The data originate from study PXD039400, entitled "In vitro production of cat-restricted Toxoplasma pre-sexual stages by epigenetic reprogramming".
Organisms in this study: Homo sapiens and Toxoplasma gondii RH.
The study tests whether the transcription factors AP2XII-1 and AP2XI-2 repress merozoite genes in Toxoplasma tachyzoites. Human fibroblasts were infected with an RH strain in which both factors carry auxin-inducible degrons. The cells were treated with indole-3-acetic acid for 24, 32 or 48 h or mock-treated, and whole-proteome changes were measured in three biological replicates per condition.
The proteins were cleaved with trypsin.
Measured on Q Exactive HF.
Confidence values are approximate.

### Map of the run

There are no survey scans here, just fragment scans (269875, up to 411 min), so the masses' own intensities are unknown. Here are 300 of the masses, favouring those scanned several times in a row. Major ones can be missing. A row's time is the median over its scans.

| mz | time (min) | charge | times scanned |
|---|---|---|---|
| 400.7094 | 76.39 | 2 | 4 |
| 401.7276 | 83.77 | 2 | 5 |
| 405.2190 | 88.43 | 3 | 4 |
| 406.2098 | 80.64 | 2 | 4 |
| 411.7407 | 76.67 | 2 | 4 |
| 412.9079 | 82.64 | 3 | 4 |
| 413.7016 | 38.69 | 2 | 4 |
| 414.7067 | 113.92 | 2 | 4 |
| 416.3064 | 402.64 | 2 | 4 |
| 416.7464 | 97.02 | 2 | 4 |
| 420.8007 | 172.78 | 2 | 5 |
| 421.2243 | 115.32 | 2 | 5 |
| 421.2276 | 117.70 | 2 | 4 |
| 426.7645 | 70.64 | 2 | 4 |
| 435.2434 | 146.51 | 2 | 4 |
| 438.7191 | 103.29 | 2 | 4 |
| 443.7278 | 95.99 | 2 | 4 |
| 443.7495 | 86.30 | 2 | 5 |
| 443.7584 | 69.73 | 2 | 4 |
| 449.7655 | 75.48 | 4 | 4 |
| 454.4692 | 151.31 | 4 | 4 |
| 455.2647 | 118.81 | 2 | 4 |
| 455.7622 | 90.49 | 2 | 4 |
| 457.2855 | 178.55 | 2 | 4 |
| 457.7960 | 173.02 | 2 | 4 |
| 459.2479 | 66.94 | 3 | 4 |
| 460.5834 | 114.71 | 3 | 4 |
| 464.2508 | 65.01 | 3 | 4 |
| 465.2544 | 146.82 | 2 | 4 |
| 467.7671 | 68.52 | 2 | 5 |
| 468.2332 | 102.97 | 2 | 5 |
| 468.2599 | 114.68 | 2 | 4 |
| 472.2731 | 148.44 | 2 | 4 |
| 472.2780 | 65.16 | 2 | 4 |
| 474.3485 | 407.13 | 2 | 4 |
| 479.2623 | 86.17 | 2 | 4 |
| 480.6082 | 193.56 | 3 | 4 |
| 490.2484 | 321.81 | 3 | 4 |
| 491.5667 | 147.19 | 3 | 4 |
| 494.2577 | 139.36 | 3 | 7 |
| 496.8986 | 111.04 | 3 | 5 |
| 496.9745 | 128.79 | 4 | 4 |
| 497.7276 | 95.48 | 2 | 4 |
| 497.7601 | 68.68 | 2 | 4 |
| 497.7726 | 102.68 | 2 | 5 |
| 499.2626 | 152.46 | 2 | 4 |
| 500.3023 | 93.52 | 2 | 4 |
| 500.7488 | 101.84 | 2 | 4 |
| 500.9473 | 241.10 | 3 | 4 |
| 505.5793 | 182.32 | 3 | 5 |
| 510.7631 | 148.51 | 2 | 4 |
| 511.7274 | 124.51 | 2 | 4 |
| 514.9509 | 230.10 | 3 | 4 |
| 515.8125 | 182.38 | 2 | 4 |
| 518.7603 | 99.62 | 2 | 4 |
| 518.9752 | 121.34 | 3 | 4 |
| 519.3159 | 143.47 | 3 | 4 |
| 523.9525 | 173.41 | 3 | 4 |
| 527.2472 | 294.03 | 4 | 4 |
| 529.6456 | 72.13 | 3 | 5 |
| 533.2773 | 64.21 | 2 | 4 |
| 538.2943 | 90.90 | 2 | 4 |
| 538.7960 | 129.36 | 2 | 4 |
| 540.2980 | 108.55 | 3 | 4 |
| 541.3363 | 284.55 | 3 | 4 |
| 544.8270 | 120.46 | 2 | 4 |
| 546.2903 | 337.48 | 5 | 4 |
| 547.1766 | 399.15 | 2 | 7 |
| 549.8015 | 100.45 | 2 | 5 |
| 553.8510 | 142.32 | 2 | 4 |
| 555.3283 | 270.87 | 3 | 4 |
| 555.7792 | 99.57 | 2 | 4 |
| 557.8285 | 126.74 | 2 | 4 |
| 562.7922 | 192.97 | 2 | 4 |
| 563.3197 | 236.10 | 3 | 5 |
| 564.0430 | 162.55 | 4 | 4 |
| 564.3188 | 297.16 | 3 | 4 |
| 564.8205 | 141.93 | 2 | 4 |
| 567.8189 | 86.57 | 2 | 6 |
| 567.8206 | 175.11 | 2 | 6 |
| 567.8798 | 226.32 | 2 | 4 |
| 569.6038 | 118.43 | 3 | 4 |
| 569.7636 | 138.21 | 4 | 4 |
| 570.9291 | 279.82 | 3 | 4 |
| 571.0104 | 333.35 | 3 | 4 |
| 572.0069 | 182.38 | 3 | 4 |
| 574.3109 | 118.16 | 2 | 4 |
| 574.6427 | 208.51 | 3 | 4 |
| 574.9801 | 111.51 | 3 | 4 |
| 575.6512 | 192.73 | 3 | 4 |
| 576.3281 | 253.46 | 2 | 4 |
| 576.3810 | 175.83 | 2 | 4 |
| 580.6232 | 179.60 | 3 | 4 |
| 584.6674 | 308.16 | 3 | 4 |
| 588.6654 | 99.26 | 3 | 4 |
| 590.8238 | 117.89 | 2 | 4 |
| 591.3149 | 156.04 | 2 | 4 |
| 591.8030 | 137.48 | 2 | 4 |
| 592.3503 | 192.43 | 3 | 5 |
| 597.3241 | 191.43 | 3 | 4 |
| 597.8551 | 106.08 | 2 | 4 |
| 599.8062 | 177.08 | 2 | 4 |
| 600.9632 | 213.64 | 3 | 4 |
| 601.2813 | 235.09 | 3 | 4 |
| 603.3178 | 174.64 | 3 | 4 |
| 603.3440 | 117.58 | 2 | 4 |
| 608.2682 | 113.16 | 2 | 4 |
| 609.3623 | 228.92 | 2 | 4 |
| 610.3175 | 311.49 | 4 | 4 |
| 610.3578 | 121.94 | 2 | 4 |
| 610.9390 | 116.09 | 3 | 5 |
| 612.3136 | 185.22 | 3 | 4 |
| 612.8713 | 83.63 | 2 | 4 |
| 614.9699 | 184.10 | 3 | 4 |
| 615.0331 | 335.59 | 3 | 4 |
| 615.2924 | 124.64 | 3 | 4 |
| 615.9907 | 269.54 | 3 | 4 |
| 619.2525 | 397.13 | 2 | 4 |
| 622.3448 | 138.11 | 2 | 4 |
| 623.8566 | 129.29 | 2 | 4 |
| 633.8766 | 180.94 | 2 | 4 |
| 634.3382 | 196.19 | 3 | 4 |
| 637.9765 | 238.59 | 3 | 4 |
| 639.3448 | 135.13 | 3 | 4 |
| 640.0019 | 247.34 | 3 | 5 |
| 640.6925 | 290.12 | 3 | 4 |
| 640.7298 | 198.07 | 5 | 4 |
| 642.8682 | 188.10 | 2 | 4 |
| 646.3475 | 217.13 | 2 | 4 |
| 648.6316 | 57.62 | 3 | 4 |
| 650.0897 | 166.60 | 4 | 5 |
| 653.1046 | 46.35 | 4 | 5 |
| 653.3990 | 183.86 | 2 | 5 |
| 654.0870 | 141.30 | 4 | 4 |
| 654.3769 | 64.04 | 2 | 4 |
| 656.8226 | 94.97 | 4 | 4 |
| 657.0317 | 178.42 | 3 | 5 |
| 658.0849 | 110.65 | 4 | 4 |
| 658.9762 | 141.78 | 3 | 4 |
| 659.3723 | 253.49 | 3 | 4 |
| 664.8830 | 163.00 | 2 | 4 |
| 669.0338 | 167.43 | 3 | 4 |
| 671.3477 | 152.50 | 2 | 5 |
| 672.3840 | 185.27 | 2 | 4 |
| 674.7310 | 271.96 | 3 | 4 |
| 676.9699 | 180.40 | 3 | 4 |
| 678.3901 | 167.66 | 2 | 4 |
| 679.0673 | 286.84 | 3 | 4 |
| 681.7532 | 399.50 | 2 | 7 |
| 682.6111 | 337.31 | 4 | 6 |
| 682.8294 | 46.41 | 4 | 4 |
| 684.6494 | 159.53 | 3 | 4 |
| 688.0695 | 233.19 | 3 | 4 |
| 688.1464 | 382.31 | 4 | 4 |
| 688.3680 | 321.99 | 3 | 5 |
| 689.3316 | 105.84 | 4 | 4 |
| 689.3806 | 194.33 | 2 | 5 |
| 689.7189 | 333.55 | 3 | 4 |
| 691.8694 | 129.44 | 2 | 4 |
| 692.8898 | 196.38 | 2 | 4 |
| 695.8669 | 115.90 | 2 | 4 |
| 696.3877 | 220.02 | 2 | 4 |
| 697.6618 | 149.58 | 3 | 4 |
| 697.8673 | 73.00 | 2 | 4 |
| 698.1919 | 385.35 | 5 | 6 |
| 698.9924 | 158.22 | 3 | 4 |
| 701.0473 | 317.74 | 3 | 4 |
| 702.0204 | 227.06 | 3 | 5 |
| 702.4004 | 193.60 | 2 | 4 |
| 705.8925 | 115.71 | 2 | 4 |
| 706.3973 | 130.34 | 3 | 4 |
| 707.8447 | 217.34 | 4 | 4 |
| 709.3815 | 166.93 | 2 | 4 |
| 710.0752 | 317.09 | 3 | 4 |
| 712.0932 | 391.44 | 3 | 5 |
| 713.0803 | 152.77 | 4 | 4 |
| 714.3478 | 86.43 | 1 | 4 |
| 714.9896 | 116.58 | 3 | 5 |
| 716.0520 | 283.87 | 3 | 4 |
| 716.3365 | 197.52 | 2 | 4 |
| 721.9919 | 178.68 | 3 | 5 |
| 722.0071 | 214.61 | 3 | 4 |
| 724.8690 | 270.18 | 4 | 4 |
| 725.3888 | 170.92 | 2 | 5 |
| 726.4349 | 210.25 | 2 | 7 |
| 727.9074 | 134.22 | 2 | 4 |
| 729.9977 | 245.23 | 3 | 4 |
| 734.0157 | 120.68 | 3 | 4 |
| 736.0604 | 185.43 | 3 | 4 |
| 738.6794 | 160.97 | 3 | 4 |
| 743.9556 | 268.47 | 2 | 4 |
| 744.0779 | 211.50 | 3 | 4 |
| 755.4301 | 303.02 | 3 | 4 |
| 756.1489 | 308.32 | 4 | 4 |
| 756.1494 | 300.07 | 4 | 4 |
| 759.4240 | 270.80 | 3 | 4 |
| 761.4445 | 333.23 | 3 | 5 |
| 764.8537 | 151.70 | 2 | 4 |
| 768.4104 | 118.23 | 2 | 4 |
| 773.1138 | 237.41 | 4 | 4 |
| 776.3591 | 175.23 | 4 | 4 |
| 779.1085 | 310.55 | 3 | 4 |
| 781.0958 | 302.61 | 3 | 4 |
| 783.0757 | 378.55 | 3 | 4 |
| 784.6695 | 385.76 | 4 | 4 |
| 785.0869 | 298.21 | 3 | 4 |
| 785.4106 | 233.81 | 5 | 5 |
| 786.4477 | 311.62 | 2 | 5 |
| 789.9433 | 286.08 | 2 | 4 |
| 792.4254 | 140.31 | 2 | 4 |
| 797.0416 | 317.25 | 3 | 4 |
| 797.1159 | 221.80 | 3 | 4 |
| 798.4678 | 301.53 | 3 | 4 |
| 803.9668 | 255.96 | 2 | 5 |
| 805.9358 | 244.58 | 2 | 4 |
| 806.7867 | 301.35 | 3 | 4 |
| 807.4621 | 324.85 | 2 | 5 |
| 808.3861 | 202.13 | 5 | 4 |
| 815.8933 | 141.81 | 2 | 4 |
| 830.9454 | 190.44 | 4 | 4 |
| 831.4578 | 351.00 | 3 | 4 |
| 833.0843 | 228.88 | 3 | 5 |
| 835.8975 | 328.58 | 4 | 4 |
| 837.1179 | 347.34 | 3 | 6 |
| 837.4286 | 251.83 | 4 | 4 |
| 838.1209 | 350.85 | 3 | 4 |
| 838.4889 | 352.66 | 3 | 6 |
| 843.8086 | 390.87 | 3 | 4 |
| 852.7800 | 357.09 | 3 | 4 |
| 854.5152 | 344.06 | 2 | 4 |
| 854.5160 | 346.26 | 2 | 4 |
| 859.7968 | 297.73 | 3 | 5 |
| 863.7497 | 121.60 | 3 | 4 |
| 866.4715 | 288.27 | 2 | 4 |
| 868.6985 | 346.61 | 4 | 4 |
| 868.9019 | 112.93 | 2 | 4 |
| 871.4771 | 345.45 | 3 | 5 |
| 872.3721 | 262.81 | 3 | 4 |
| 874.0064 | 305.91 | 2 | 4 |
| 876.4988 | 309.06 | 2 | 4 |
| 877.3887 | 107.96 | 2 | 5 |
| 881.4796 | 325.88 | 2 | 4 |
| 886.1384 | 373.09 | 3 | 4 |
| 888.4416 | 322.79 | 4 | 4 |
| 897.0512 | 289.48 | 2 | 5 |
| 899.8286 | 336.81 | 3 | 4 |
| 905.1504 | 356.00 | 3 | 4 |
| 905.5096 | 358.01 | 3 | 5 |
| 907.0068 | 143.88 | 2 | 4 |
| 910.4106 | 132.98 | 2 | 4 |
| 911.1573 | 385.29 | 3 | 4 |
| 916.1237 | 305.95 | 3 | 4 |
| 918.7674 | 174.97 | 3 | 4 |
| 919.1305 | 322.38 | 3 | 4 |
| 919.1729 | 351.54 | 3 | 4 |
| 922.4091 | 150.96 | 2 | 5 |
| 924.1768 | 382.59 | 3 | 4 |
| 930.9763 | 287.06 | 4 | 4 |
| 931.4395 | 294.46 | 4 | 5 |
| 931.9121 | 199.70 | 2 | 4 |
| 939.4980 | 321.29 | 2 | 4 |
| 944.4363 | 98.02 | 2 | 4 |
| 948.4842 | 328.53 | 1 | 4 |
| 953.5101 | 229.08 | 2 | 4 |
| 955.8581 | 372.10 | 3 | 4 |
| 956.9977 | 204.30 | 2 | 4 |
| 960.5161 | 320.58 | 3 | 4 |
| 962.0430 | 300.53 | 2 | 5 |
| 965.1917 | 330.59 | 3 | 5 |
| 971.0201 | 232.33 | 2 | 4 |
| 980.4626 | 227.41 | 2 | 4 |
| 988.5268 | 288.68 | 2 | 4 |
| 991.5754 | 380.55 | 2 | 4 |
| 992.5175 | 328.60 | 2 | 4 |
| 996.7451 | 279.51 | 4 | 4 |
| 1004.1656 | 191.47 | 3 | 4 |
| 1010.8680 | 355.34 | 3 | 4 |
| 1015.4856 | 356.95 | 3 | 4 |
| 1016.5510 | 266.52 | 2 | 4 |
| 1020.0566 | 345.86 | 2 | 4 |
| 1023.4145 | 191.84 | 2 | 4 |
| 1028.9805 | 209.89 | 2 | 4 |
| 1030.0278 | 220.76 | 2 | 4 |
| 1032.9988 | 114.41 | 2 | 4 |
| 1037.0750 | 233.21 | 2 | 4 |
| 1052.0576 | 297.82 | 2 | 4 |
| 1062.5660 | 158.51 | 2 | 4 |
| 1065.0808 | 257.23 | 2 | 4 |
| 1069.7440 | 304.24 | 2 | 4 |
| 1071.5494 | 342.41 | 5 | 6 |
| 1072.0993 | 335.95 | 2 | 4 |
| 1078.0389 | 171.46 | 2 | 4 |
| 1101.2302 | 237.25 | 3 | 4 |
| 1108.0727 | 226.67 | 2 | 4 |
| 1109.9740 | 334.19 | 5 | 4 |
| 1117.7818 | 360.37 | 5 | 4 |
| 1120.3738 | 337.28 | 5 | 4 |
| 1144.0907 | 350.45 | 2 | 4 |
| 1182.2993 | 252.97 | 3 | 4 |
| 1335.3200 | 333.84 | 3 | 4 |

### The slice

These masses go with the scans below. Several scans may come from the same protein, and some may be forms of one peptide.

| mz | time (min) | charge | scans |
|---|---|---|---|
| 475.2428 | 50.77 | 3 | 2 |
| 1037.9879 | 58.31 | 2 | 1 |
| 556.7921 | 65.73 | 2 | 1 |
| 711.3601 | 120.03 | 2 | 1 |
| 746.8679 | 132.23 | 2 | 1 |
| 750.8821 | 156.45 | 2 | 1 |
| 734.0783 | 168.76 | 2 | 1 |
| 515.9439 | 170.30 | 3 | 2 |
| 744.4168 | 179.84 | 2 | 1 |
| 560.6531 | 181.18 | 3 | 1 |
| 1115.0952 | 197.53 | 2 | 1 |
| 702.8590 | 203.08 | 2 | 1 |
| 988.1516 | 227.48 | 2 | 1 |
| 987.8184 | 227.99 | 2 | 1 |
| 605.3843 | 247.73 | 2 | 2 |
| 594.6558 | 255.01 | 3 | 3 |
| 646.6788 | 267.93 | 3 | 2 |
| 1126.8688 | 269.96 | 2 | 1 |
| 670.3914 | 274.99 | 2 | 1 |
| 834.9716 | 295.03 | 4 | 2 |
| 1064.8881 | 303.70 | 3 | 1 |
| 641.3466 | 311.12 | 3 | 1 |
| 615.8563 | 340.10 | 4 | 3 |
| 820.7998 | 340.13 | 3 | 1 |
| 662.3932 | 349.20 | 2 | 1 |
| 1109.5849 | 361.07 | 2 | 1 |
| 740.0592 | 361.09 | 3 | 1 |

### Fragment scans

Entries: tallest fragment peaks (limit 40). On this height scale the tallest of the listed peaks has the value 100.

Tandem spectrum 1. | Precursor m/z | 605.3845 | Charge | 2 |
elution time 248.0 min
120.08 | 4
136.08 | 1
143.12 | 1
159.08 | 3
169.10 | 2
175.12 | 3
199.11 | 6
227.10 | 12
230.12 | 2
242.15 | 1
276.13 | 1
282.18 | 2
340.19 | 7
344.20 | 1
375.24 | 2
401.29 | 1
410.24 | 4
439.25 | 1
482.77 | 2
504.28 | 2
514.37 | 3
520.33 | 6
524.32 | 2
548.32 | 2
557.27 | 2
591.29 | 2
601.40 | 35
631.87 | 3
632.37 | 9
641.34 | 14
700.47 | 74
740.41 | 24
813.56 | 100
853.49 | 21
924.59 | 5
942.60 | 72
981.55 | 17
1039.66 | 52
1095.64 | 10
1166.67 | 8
Matched peaks: y1 = 175.12, y3 = 401.29, y4 = 514.37, y5 = 601.40, y6 = 700.47, y7 = 813.56, y8 = 942.60, y9 = 1039.66, y9^2 = 520.33, y8-H2O = 924.59, a2 = 143.12, internal-AP = 169.10, internal-PE-CO = 199.11, internal-PE = 227.10, internal-PEI = 340.19, internal-PEIV = 439.25
Likeliest peptide: VAPEIVSLLIR
Estimated confidence: almost certain, 99%
Alternative assignments: none

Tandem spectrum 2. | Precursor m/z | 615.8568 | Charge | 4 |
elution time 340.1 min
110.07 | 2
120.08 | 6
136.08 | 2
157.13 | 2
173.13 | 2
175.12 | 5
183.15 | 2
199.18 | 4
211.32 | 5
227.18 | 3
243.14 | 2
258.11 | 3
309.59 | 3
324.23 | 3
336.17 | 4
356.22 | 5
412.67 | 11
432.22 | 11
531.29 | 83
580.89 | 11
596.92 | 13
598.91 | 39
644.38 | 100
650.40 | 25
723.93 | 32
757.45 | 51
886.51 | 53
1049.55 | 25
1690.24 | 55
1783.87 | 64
Matched peaks: y1 = 175.12, y3 = 432.22, y4 = 531.29, y5 = 644.38, y6 = 757.45, y7 = 886.51, b3 = 336.17, b12^2 = 650.40, b13^2 = 723.93, internal-LL-CO = 199.18, internal-LL = 227.18, internal-EL = 243.14, internal-QE = 258.11, internal-PLL = 324.23, internal-ELL = 356.22, H immonium = 110.07, F immonium = 120.08
Likeliest peptide: TPHLSKPLLIQAFQELLVQER
Estimated confidence: highly likely, 90%
Alternative assignments: none

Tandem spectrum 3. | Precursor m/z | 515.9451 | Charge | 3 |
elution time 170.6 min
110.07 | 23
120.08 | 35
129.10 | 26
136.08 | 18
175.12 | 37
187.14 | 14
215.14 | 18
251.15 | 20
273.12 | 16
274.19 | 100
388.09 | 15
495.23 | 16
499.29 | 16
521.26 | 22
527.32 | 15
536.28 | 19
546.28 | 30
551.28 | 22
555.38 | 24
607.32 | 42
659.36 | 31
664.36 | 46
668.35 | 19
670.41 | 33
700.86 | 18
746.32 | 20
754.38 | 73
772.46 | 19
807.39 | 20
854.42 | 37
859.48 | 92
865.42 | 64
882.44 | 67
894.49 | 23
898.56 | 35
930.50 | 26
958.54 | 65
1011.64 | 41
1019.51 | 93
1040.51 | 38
Matched peaks: y1 = 175.12, y4 = 546.28, y5 = 659.36, y6 = 772.46, y7 = 859.48, y8 = 958.54, y9-H2O^2 = 527.32, H immonium = 110.07, Y immonium = 136.08
Likeliest peptide: TM(ox)EPLVSILHAYR
Estimated confidence: almost certain, 99%
Alternative assignments: none

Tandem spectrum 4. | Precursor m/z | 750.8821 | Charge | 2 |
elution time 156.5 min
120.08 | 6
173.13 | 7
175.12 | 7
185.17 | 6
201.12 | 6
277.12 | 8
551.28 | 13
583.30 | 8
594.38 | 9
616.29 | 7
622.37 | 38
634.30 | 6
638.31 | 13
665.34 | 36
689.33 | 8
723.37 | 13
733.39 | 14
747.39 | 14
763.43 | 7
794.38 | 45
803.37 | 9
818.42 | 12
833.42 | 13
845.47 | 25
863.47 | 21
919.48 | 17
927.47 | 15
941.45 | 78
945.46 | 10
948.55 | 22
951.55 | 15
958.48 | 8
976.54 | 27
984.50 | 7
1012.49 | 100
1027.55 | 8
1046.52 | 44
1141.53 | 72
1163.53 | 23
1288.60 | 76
Matched peaks: y1 = 175.12, y6 = 665.34, y7 = 794.38, y8 = 941.45, y9 = 1012.49, y10 = 1141.53, y11 = 1288.60, a2 = 185.17, internal-FE = 277.12, F immonium = 120.08
Likeliest peptide: LVFEAFEGAQAYR
Estimated confidence: almost certain, 99%
Alternative assignments: none
Further peaks fit a co-eluting peptide: RAPSPLPGSILDETALQETEK [z=3] - b6 = 622.37, y6 = 747.39, y7 = 818.42, y8 = 919.48

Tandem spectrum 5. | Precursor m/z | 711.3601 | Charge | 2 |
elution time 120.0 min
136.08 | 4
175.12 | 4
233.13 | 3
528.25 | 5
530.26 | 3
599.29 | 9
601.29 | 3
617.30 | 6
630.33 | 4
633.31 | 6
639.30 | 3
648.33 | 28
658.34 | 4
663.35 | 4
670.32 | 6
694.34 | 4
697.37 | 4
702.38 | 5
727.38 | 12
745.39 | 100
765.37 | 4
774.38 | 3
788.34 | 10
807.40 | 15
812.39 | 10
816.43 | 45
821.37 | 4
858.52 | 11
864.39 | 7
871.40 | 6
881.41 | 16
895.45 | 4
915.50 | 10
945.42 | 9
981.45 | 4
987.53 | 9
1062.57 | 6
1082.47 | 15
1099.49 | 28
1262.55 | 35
Matched peaks: y6 = 648.33, y7 = 745.39, y8 = 816.43, y9 = 915.50, y10 = 1062.57, y6-H2O = 630.33, y7-H2O = 727.38, internal-PPGFE = 528.25, internal-PPGFEA = 599.29
Likeliest peptide: GSVDFVAPPGFEAK with an M+1 precursor
Estimated confidence: highly likely, 90%
Alternative assignments: none

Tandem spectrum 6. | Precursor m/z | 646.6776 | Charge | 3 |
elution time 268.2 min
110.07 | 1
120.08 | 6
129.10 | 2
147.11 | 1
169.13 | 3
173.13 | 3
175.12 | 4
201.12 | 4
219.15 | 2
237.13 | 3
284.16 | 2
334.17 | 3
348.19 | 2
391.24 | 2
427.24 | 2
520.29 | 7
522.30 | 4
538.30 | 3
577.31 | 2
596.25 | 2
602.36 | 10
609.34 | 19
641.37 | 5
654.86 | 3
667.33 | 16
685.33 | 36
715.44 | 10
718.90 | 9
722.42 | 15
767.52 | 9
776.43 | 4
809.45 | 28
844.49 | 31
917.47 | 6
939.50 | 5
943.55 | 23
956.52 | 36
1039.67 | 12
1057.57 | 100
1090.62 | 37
Matched peaks: y1 = 175.12, y4 = 522.30, y5 = 609.34, y6 = 722.42, y7 = 809.45, y8 = 956.52, y9 = 1057.57, b2 = 237.13, b5 = 538.30, b6 = 685.33, y8-NH3 = 939.50, b5-H2O = 520.29, b6-H2O = 667.33, b6-H2O^2 = 334.17, internal-LS-CO = 173.13, internal-LS = 201.12, internal-VTF = 348.19, H immonium = 110.07, F immonium = 120.08
Likeliest peptide: VHTLSM(ox)PVTFSLSSLFR
Estimated confidence: almost certain, 99%
Alternative assignments: none

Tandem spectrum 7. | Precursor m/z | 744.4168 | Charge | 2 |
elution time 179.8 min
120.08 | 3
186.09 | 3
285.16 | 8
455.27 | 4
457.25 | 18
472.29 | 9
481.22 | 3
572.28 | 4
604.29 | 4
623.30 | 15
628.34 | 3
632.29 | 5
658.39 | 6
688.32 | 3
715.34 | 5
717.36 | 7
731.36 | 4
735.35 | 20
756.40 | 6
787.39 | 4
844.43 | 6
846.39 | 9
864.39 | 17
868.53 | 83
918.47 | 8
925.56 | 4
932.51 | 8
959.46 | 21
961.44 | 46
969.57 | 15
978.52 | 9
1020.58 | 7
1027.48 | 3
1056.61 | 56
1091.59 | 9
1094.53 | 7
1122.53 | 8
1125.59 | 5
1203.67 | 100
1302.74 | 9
Matched peaks: y4 = 472.29, y6 = 658.39, y8 = 868.53, y9 = 969.57, y10 = 1056.61, y11 = 1203.67, y12 = 1302.74, b2 = 186.09, b3 = 285.16, b7 = 717.36, F immonium = 120.08
Likeliest peptide: NAVFSTPLSVPSLR
Estimated confidence: almost certain, 99%
Alternative assignments: none

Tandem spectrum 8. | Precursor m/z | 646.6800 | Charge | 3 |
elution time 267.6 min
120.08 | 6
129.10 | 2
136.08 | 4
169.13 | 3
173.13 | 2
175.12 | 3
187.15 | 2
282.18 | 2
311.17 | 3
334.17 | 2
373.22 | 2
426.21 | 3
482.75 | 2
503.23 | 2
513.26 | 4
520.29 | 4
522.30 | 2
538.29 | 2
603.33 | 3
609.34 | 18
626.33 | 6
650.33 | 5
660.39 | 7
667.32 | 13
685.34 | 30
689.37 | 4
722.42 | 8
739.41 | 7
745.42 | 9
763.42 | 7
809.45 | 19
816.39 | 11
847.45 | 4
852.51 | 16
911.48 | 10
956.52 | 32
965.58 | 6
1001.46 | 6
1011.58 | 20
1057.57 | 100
The same precursor as scan 6. Recurring here: that scan's b6, y1, y4, y5, y6, y7, y8 and y9.
Matched peaks: y1 = 175.12, y4 = 522.30, y5 = 609.34, y6 = 722.42, y7 = 809.45, y8 = 956.52, y9 = 1057.57, b5 = 538.29, b6 = 685.34, y16-NH3^2 = 911.48, b5-H2O = 520.29, b6-H2O = 667.32, b6-H2O^2 = 334.17, b9-H2O^2 = 482.75, F immonium = 120.08
Likeliest peptide: VHTLSM(ox)PVTFSLSSLFR
Estimated confidence: almost certain, 99%
Alternative assignments: none

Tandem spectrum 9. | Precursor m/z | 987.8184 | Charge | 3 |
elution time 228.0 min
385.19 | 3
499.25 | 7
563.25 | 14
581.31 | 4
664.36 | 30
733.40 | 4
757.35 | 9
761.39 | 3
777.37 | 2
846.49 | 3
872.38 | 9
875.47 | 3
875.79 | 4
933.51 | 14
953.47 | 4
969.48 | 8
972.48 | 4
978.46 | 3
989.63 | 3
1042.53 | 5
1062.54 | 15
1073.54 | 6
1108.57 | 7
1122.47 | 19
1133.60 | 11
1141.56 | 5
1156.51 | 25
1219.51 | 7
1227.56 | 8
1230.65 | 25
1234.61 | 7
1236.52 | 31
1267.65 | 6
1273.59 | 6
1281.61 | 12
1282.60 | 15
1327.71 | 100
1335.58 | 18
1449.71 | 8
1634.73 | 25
Matched peaks: y6 = 733.40, y7 = 846.49, y8 = 933.51, y10 = 1133.60, y11 = 1230.65, y12 = 1327.71, y12^2 = 664.36, y19^2 = 1042.53, b15 = 1634.73, y23-NH3^2 = 1273.59
Likeliest peptide: EGLVNSYDALRDEGDPPAESLTC(cam)ILAR
Estimated confidence: highly likely, 90%
Alternative assignments: none

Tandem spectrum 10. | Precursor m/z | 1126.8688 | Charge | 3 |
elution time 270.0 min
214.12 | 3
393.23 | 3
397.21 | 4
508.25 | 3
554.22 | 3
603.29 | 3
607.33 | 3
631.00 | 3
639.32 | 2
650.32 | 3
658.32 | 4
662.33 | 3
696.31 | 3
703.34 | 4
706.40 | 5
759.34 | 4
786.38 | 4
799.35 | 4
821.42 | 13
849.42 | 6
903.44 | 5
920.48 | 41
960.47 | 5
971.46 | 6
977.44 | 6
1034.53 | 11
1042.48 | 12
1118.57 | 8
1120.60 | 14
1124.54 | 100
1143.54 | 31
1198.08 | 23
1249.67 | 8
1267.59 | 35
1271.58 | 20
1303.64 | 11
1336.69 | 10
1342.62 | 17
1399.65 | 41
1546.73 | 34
Matched peaks: y10 = 1042.48, y11 = 1143.54, y12 = 1271.58, y13 = 1342.62, y14 = 1399.65, y15 = 1546.73, y22^2 = 1124.54, y23^2 = 1198.08, b3 = 214.12, b14-NH3 = 1267.59, internal-GEPL = 397.21
Likeliest peptide: AAAMQGGGEPLFPGIESFAFGAQTGSLESHAADR with an M+1 precursor
Estimated confidence: highly likely, 85%
Alternative assignments: none

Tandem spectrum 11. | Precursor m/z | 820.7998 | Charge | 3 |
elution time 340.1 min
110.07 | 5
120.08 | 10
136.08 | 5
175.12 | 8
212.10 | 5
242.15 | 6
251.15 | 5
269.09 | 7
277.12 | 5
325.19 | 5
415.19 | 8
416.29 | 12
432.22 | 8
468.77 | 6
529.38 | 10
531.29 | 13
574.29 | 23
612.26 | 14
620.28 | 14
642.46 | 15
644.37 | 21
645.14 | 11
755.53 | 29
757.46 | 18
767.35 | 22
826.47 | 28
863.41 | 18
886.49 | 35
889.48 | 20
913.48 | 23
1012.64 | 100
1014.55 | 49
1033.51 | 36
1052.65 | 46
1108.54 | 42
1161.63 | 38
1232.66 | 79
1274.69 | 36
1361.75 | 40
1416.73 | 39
Same neutral mass as scan 2, in a different charge state and at about the same time. Shared peaks include scan 2's y1, y3, y4, y5, y6 and y7.
Matched peaks: y1 = 175.12, y3 = 432.22, y4 = 531.29, y5 = 644.37, y6 = 757.46, y7 = 886.49, y8 = 1014.55, y9 = 1161.63, y10 = 1232.66, y3-NH3 = 415.19, H immonium = 110.07, F immonium = 120.08
Likeliest peptide: TPHLSKPLLIQAFQELLVQER
Estimated confidence: highly likely, 90%
Alternative assignments: none

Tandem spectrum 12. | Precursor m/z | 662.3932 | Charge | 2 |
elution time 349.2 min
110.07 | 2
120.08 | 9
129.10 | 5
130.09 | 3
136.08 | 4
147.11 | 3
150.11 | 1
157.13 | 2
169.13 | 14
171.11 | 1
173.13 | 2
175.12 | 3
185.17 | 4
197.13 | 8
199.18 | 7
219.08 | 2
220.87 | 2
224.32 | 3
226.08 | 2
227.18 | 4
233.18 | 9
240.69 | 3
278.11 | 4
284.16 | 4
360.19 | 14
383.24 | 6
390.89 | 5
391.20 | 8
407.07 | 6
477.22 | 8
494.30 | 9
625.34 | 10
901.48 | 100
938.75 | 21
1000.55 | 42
Matched peaks: y1 = 147.11, y4 = 494.30, y5 = 625.34, y7 = 901.48, y8 = 1000.55, b2 = 227.18, y1-H2O = 129.10, y1-NH3 = 130.09, a2 = 199.18, internal-PV-CO = 169.13, internal-PV = 197.13, internal-MS = 219.08, internal-PVY = 360.19, F immonium = 120.08, Y immonium = 136.08
Likeliest peptide: LLPVYIMSLFK
Estimated confidence: almost certain, 99%
Alternative assignments: none

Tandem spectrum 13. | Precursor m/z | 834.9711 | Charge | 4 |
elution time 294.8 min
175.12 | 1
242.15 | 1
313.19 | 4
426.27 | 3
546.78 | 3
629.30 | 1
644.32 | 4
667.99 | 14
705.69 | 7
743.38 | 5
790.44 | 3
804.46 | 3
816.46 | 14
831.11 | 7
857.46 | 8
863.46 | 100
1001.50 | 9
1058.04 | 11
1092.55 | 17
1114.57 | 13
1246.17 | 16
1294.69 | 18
Matched peaks: y23^2 = 1246.17, y23^3 = 831.11, y24^2 = 1294.69, y24^3 = 863.46, b2 = 242.15, b3 = 313.19, b4 = 426.27
Likeliest peptide: LQALLPLPPFATDGESARPLPVHEEALLLTK
Estimated confidence: about even, 60%
Alternative assignments: none

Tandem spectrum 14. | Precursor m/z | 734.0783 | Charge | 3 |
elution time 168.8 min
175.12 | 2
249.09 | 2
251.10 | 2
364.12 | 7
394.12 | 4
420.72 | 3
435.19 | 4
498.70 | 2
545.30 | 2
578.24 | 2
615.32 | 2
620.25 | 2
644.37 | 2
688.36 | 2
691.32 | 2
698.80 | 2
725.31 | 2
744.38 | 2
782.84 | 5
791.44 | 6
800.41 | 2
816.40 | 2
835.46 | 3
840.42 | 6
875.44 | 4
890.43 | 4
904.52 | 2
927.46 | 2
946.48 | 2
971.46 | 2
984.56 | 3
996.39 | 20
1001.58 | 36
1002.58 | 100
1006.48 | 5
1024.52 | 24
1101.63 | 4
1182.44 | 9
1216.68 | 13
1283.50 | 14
Matched peaks: y1 = 175.12, y5 = 615.32, y7 = 840.42, y7^2 = 420.72, y8 = 927.46, y9 = 1024.52, b10-H2O = 835.46
Likeliest peptide: VGVGIGSVPSPLLPSPQSQQPR
Estimated confidence: about even, 60%
Alternative assignments: none

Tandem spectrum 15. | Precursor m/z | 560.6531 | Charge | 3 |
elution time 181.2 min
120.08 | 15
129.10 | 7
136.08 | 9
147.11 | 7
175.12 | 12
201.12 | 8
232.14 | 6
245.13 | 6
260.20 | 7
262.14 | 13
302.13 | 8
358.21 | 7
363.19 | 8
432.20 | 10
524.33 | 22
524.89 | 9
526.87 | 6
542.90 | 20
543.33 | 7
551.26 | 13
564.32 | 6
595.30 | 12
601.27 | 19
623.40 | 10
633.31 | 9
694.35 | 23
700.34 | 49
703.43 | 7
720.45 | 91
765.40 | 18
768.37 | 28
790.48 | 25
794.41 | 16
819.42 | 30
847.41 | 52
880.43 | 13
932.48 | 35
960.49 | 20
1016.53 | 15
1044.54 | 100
Matched peaks: y1 = 175.12, y4 = 524.33, y5 = 623.40, y6 = 720.45, b4 = 601.27, b5 = 700.34, b6 = 847.41, b7 = 960.49, y6-NH3 = 703.43, a6 = 819.42, internal-FLP = 358.21, F immonium = 120.08
Likeliest peptide: W(diox)RPEVFLPVVLHR
Estimated confidence: highly likely, 85%
Alternative assignments: none

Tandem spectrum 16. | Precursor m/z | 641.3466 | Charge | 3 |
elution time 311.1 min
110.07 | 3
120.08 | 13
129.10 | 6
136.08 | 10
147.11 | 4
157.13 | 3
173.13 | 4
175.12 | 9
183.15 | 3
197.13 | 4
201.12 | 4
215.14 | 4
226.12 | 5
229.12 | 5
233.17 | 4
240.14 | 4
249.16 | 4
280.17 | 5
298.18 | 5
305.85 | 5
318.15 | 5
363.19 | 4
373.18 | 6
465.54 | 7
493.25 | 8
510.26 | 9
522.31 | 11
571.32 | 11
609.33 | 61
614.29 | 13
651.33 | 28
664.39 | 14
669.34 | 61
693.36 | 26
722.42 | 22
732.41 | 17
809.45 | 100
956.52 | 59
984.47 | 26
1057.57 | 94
Compared with scan 6, this peptide measures about 15.99 Da lighter. Recurring here: that scan's y1, y4, y5, y6, y7, y8 and y9. Shifted by that mass: scan 6's b6 to 669.34.
Matched peaks: y1 = 175.12, y4 = 522.31, y5 = 609.33, y6 = 722.42, y7 = 809.45, y8 = 956.52, y9 = 1057.57, b6 = 669.34, b6-H2O = 651.33, internal-LS-CO = 173.13, internal-PV = 197.13, internal-LS = 201.12, internal-TL = 215.14, internal-PVT-H2O = 280.17, internal-PVT = 298.18, H immonium = 110.07, F immonium = 120.08
Likeliest peptide: VHTLSMPVTFSLSSLFR
Estimated confidence: almost certain, 99%
Alternative assignments: none

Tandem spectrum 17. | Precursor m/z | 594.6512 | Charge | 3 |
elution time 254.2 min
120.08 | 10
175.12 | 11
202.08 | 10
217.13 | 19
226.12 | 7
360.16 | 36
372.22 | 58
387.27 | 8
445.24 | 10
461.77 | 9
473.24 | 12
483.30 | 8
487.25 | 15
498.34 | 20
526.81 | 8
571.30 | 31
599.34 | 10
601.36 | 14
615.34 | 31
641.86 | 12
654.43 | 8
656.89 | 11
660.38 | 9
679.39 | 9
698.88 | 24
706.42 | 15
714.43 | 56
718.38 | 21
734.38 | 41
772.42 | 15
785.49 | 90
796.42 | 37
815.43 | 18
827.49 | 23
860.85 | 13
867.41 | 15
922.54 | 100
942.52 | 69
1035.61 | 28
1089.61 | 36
Matched peaks: y1 = 175.12, y5 = 601.36, y7 = 785.49, y8 = 922.54, y8^2 = 461.77, y9 = 1035.61, y11^2 = 641.86, y12^2 = 698.88, y13^2 = 734.38, b2 = 202.08
Likeliest peptide: SNLANSC(cam)LHAIAELLR
Estimated confidence: almost certain, 99%
Alternative assignments: none

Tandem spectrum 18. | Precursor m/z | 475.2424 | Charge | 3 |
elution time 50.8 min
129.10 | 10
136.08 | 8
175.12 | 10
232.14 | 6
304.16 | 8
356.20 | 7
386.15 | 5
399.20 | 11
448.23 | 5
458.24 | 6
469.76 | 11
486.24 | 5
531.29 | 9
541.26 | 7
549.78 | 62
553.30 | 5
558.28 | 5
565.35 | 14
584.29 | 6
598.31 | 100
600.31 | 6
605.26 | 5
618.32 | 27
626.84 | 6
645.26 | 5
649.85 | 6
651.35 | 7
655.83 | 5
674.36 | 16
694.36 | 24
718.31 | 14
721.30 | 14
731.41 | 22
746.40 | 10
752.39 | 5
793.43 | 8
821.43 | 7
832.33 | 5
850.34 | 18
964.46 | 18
Matched peaks: y1 = 175.12, y2 = 232.14, y4 = 458.24, y6^2 = 356.20, y8^2 = 469.76, y9^2 = 549.78, y10^2 = 598.31, y10^3 = 399.20, y6-NH3 = 694.36, y7-NH3 = 793.43, y9-NH3^2 = 541.26, internal-PC(cam)Q = 386.15
Likeliest peptide: IDPC(cam)QVPRPEGR
Estimated confidence: almost certain, 99%
Alternative assignments: none

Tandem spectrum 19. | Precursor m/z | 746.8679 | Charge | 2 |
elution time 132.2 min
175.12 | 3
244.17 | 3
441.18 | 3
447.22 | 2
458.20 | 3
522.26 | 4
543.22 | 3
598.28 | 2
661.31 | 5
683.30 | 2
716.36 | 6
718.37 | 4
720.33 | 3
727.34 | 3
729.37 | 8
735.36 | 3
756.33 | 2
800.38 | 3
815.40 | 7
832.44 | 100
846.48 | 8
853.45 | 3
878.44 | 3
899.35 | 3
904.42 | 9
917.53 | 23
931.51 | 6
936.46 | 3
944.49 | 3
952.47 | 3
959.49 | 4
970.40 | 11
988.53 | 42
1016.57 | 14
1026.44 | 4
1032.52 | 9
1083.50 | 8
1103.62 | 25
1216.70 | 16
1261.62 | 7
Matched peaks: y1 = 175.12, y7 = 832.44, y8 = 931.51, y9 = 988.53, b5-H2O = 543.22
Likeliest peptide: ETSWGVPC(cam)SSILR with an M+1 precursor
Estimated confidence: highly likely, 90%
Alternative assignments: none

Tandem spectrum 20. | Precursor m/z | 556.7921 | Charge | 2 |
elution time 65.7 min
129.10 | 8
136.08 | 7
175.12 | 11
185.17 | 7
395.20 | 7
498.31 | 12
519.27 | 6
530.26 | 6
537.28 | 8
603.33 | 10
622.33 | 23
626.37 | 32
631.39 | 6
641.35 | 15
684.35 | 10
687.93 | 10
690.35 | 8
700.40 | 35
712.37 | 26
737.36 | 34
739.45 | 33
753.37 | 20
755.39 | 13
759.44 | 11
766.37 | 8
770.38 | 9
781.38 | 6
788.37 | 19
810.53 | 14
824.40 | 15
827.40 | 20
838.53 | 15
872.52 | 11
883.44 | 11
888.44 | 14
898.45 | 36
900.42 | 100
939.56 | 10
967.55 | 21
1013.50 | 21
Matched peaks: y1 = 175.12, y5 = 622.33, y6 = 737.36, y7 = 900.42, y8 = 1013.50, a2 = 185.17, Y immonium = 136.08
Likeliest peptide: VLYDQTAFR
Estimated confidence: almost certain, 99%
Alternative assignments: none

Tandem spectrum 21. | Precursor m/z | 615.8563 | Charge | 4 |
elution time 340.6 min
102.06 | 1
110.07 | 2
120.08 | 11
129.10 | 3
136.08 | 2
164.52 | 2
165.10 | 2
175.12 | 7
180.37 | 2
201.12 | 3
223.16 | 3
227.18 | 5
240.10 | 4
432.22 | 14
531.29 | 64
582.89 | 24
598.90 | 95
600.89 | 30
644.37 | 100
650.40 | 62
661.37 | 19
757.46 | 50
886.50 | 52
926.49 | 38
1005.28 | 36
The same precursor as scan 2. Shared peaks include that scan's b12^2, y1, y3, y4, y5, y6 and y7.
Matched peaks: y1 = 175.12, y3 = 432.22, y4 = 531.29, y5 = 644.37, y6 = 757.46, y7 = 886.50, b12^2 = 650.40, internal-LS = 201.12, internal-LL = 227.18, E immonium = 102.06, H immonium = 110.07, F immonium = 120.08
Likeliest peptide: TPHLSKPLLIQAFQELLVQER
Estimated confidence: highly likely, 90%
Alternative assignments: none

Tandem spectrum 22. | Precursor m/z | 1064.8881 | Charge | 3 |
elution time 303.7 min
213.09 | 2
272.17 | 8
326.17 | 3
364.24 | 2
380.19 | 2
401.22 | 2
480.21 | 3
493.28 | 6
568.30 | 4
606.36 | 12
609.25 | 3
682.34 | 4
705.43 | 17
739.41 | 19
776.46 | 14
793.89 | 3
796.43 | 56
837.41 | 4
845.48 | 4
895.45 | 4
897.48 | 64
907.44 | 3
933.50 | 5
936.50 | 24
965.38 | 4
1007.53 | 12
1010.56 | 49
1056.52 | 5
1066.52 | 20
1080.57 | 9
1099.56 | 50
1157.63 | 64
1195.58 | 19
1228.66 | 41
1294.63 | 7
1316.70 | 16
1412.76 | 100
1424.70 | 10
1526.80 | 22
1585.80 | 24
Matched peaks: y2 = 272.17, y3 = 401.22, y6 = 739.41, y7 = 796.43, y8 = 897.48, y9 = 1010.56, y10 = 1157.63, y11 = 1228.66, y13 = 1412.76, y14 = 1526.80, b3 = 364.24, b4 = 493.28, b5 = 606.36, b6 = 705.43, b7 = 776.46, b8 = 936.50, b9 = 1099.56, internal-PD = 213.09, internal-PDL = 326.17, internal-LHE = 380.19, internal-PDLLE = 568.30, internal-PDLLEN = 682.34
Likeliest peptide: LLHELVAC(cam)YPDLLENPSAFLTGPQLEPR
Estimated confidence: almost certain, 99%
Alternative assignments: none

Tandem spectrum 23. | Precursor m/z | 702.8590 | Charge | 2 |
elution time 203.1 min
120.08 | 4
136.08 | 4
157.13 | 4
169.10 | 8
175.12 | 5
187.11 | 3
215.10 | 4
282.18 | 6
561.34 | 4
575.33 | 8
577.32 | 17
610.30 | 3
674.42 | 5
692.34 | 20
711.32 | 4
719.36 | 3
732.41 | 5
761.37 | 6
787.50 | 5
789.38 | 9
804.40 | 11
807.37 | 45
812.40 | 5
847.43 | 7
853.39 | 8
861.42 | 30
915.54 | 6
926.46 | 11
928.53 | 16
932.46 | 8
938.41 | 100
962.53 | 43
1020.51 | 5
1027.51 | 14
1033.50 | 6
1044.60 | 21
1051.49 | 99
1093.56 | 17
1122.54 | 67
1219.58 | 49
Matched peaks: y1 = 175.12, y5 = 577.32, y6 = 692.34, y7 = 807.37, y8 = 938.41, y9 = 1051.49, y10 = 1122.54, y11 = 1219.58, y11^2 = 610.30, b3 = 282.18, a2 = 157.13, internal-PA = 169.10
Likeliest peptide: AIPAIMDDMLGTR with an M+1 precursor
Estimated confidence: almost certain, 99%
Alternative assignments: none

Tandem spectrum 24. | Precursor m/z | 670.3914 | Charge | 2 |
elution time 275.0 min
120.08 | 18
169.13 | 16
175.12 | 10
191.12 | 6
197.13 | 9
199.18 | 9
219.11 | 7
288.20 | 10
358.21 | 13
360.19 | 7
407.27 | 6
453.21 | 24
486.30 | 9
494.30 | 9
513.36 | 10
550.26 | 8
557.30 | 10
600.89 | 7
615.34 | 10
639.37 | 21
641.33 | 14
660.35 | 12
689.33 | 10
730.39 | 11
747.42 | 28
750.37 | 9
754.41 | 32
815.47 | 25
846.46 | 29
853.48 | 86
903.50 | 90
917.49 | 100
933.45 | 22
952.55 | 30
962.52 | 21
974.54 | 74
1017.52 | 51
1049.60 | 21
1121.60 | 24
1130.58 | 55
Relative to scan 12, this peptide measures about 16.00 Da heavier. Recurring here: that scan's y4. Shifted by that mass: that scan's y5 to 641.33, y7 to 917.49.
Matched peaks: y3 = 407.27, y4 = 494.30, y5 = 641.33, y6 = 754.41, y7 = 917.49, y9^2 = 557.30, y7-CH4SO = 853.48, y8-CH4SO = 952.55, y9-CH4SO = 1049.60, a2 = 199.18, internal-PVY = 360.19, F immonium = 120.08
Likeliest peptide: LLPVYIM(ox)SLFK
Estimated confidence: almost certain, 99%
Alternative assignments: none
Further peaks fit a co-eluting peptide: HSDLPPLNPTSWWADLR [z=3] - y1 = 175.12, y2 = 288.20, b4 = 453.21, b5 = 550.26, y5 = 660.35, y7 = 933.45

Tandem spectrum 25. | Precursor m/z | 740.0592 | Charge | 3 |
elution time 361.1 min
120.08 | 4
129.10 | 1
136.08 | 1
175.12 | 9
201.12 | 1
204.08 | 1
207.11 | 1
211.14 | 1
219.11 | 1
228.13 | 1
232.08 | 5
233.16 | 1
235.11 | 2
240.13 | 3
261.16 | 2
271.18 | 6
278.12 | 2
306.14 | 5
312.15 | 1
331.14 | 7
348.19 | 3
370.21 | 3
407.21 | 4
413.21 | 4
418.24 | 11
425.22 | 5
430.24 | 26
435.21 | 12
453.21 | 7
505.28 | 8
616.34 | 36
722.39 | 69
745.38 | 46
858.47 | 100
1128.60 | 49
Matched peaks: y1 = 175.12, y4 = 430.24, y6 = 616.34, y7 = 745.38, y8 = 858.47, y11 = 1128.60, b2 = 232.08, b3 = 331.14, y4-NH3 = 413.21, y4-NH3^2 = 207.11, a2 = 204.08, internal-VNGV = 370.21, F immonium = 120.08
Likeliest peptide: AC(cam)VITALDFVNGVLESVPTGR
Estimated confidence: highly likely, 90%
Alternative assignments: none

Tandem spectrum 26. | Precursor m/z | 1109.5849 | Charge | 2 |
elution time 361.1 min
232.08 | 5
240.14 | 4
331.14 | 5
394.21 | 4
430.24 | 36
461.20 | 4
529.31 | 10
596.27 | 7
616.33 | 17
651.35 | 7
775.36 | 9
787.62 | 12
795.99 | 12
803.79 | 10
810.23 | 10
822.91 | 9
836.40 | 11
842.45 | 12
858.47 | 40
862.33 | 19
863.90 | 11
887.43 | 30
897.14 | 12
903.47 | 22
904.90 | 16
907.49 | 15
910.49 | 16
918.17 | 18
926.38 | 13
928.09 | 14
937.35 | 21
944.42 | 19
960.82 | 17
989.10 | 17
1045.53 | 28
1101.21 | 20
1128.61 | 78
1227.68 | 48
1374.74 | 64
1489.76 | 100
The same neutral mass as scan 25, in a different charge state and at about the same time. The peaks in common include that scan's b2, b3, y4, y6, y8 and y11.
Matched peaks: y4 = 430.24, y5 = 529.31, y6 = 616.33, y8 = 858.47, y11 = 1128.61, y12 = 1227.68, y13 = 1374.74, y14 = 1489.76, b2 = 232.08, b3 = 331.14
Likeliest peptide: AC(cam)VITALDFVNGVLESVPTGR
Estimated confidence: almost certain, 99%
Alternative assignments: none

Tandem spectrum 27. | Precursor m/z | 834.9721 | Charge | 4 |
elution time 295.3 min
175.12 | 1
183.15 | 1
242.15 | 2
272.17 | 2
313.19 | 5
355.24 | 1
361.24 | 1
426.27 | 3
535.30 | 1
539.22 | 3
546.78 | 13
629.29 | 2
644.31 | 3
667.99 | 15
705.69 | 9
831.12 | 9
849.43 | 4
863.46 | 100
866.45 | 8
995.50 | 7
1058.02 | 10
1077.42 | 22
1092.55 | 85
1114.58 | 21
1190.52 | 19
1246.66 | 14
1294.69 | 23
Matched peaks: y3 = 361.24, y23^3 = 831.12, y24^2 = 1294.69, y24^3 = 863.46, b2 = 242.15, b3 = 313.19, b4 = 426.27
Likeliest peptide: LQALLPLPPFATDGESARPLPVHEEALLLTK
Estimated confidence: about even, 60%
Alternative assignments: none

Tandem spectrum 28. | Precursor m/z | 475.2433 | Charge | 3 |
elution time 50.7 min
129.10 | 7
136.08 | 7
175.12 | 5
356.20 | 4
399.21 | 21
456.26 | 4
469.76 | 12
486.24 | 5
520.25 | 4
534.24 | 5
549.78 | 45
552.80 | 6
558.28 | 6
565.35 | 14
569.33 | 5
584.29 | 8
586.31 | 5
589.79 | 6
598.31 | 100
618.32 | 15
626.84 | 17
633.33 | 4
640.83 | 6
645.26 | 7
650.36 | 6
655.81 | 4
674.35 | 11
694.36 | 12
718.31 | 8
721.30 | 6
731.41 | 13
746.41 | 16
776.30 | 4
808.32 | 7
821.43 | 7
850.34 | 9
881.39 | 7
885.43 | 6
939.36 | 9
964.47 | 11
Same precursor as scan 18 and at about the same time. The peaks in common include scan 18's y1, y6^2, y8^2, y9^2, y10^2 and y10^3.
Matched peaks: y1 = 175.12, y6^2 = 356.20, y8^2 = 469.76, y9^2 = 549.78, y10^2 = 598.31, y10^3 = 399.21, y11^2 = 655.81, y6-NH3 = 694.36, y10-NH3^2 = 589.79
Likeliest peptide: IDPC(cam)QVPRPEGR
Estimated confidence: almost certain, 99%
Alternative assignments: none

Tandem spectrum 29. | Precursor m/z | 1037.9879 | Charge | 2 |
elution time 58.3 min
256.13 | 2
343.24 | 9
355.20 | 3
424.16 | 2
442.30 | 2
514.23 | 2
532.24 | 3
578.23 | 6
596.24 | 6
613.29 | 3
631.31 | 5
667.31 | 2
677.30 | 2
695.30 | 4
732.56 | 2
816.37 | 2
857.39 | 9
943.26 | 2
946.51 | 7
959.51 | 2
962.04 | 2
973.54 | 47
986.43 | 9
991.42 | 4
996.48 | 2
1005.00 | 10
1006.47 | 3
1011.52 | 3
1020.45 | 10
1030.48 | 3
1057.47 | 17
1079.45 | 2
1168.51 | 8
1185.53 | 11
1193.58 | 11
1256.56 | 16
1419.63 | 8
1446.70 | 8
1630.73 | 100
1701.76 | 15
Matched peaks: y7 = 857.39, y8 = 986.43, y9 = 1057.47, y10 = 1185.53, y11 = 1256.56, y12 = 1419.63, y14 = 1630.73, y15 = 1701.76, y10-NH3 = 1168.51, b3-H2O = 256.13, b4-H2O = 355.20
Likeliest peptide: TATVAPNYAQAEGNYGYQR with an M+1 precursor
Estimated confidence: highly likely, 90%
Alternative assignments: none

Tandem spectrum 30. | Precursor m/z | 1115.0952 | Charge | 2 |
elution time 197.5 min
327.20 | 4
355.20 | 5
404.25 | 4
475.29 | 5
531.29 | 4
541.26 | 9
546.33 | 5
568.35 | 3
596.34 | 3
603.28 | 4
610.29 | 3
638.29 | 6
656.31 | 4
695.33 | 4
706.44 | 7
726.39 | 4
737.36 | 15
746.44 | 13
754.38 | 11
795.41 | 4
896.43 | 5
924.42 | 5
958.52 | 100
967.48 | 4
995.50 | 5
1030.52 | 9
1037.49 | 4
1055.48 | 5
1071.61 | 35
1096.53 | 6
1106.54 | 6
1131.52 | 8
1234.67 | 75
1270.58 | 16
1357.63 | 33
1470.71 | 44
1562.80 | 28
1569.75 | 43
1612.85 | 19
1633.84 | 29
Matched peaks: y4 = 404.25, y5 = 475.29, y6 = 546.33, y8 = 746.44, y10 = 958.52, y11 = 1071.61, y12 = 1234.67, y15 = 1562.80, y16 = 1633.84, b7 = 596.34, a7 = 568.35, internal-PTGV = 355.20, internal-PTGVAD = 541.26
Likeliest peptide: AGLPTGVADNVYLPDSLAATGVK
Estimated confidence: highly likely, 90%
Alternative assignments: none
Further peaks fit a co-eluting peptide: DLYGNVVLSGGTTMYEGIGER [z=2] - y5 = 531.29, y9 = 1055.48, y12 = 1270.58, y15 = 1569.75

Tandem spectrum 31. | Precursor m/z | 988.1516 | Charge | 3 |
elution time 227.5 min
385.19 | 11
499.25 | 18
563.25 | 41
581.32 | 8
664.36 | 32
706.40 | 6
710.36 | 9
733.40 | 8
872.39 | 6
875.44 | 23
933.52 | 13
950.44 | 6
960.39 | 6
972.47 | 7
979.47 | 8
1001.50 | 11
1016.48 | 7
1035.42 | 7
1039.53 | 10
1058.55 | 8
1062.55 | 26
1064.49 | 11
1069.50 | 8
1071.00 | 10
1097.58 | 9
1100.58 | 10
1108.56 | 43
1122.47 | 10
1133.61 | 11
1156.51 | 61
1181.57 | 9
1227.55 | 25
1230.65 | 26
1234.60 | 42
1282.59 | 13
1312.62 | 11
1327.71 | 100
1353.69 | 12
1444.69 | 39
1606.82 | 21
Matched peaks: y6 = 733.40, y8 = 933.52, y9 = 1062.55, y10 = 1133.61, y11 = 1230.65, y12 = 1327.71, y12^2 = 664.36, y21^2 = 1181.57, b18^2 = 950.44, b13-H2O = 1444.69
Likeliest peptide: EGLVNSYDALRDEGDPPAESLTC(cam)ILAR with an M+1 precursor
Estimated confidence: more likely than not, 80%
Alternative assignments: EGLVN(deam)SYDALRDEGDPPAESLTC(cam)ILAR (less likely, 10%)
Either deamidation, or the instrument picked a heavier isotope.

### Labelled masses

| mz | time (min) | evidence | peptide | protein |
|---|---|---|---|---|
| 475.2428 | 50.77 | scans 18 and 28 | IDPC(cam)QVPRPEGR | Sec23/Sec24 helical domain-containing protein (V4YX08) |
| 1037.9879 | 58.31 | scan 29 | TATVAPNYAQAEGNYGYQR with an M+1 precursor | Sec23/Sec24 helical domain-containing protein (V4YX08) |
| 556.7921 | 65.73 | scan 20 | VLYDQTAFR | Sec23/Sec24 helical domain-containing protein (V4YX08) |
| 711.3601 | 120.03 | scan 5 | GSVDFVAPPGFEAK with an M+1 precursor | Sec23/Sec24 helical domain-containing protein (V4YX08) |
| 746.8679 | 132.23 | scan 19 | ETSWGVPC(cam)SSILR with an M+1 precursor | Uncharacterized protein (A0A125YSL9) |
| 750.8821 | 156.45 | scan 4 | LVFEAFEGAQAYR | Uncharacterized protein (A0A0F7V752) |
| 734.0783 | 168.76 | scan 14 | VGVGIGSVPSPLLPSPQSQQPR (uncertain) | Uncharacterized protein (A0A0F7V752), if the peptide is right |
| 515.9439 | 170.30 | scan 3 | TM(ox)EPLVSILHAYR | Sec23/Sec24 helical domain-containing protein (V4YX08) |
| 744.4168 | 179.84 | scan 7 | NAVFSTPLSVPSLR | Uncharacterized protein (A0A125YSL9) |
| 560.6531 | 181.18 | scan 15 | W(diox)RPEVFLPVVLHR | Uncharacterized protein (A0A125YSL9) |
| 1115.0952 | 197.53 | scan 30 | AGLPTGVADNVYLPDSLAATGVK | Sec23/Sec24 helical domain-containing protein (V4YX08) |
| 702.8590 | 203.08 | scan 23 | AIPAIMDDMLGTR with an M+1 precursor | Uncharacterized protein (A0A0F7V752) |
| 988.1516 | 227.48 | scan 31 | EGLVNSYDALRDEGDPPAESLTC(cam)ILAR with an M+1 precursor (uncertain) | Uncharacterized protein (A0A125YSL9) |
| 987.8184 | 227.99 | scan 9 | EGLVNSYDALRDEGDPPAESLTC(cam)ILAR | Uncharacterized protein (A0A125YSL9) |
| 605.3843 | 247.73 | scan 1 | VAPEIVSLLIR | Uncharacterized protein (A0A0F7V752) |
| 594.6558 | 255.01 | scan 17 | SNLANSC(cam)LHAIAELLR | Sec23/Sec24 helical domain-containing protein (V4YX08) |
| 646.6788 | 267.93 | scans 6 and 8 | VHTLSM(ox)PVTFSLSSLFR | Sec23/Sec24 helical domain-containing protein (V4YX08) |
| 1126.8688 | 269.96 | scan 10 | AAAMQGGGEPLFPGIESFAFGAQTGSLESHAADR with an M+1 precursor | Uncharacterized protein (A0A0F7V752) |
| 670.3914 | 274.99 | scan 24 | LLPVYIM(ox)SLFK | Sec23/Sec24 helical domain-containing protein (V4YX08) |
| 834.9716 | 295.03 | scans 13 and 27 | LQALLPLPPFATDGESARPLPVHEEALLLTK (uncertain) | Uncharacterized protein (A0A0F7V752), if the peptide is right |
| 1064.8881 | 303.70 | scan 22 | LLHELVAC(cam)YPDLLENPSAFLTGPQLEPR | Uncharacterized protein (A0A0F7V752) |
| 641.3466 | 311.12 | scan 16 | VHTLSMPVTFSLSSLFR | Sec23/Sec24 helical domain-containing protein (V4YX08) |
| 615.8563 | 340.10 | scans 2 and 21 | TPHLSKPLLIQAFQELLVQER | Uncharacterized protein (A0A125YSL9) |
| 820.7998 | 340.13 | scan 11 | TPHLSKPLLIQAFQELLVQER | Uncharacterized protein (A0A125YSL9) |
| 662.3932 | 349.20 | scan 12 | LLPVYIMSLFK | Sec23/Sec24 helical domain-containing protein (V4YX08) |
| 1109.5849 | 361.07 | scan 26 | AC(cam)VITALDFVNGVLESVPTGR | Uncharacterized protein (A0A0F7V752) |
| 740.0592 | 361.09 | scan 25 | AC(cam)VITALDFVNGVLESVPTGR | Uncharacterized protein (A0A0F7V752) |

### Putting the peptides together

- Scans 1, 4, 10, 22, 23, 25 and 26: 6 peptides of Uncharacterized protein (BN1205_004700, A0A0F7V752, Toxoplasma gondii). These scans cover residues 212-239, 442-454, 568-591, 596-629 and 815-835 of its 905 residues. Scans 13, 14 and 27 may belong here too.
- Scans 2, 7, 9, 11, 15, 19, 21 and 31: 5 peptides of Uncharacterized protein (BN1205_038190, A0A125YSL9, Toxoplasma gondii). These scans cover residues 119-145, 470-482, 517-530 and 668-701 of its 834 residues.
- Scans 3, 5, 6, 8, 12, 16, 17, 18, 20, 24, 28, 29 and 30: 9 peptides of Sec23/Sec24 helical domain-containing protein (BN1205_067577, V4YX08, Toxoplasma gondii). These scans cover residues 396-414, 546-557, 763-776, 866-881, 1180-1188, 1249-1265, 1295-1307, 1327-1337 and 1394-1416 of its 1540 residues.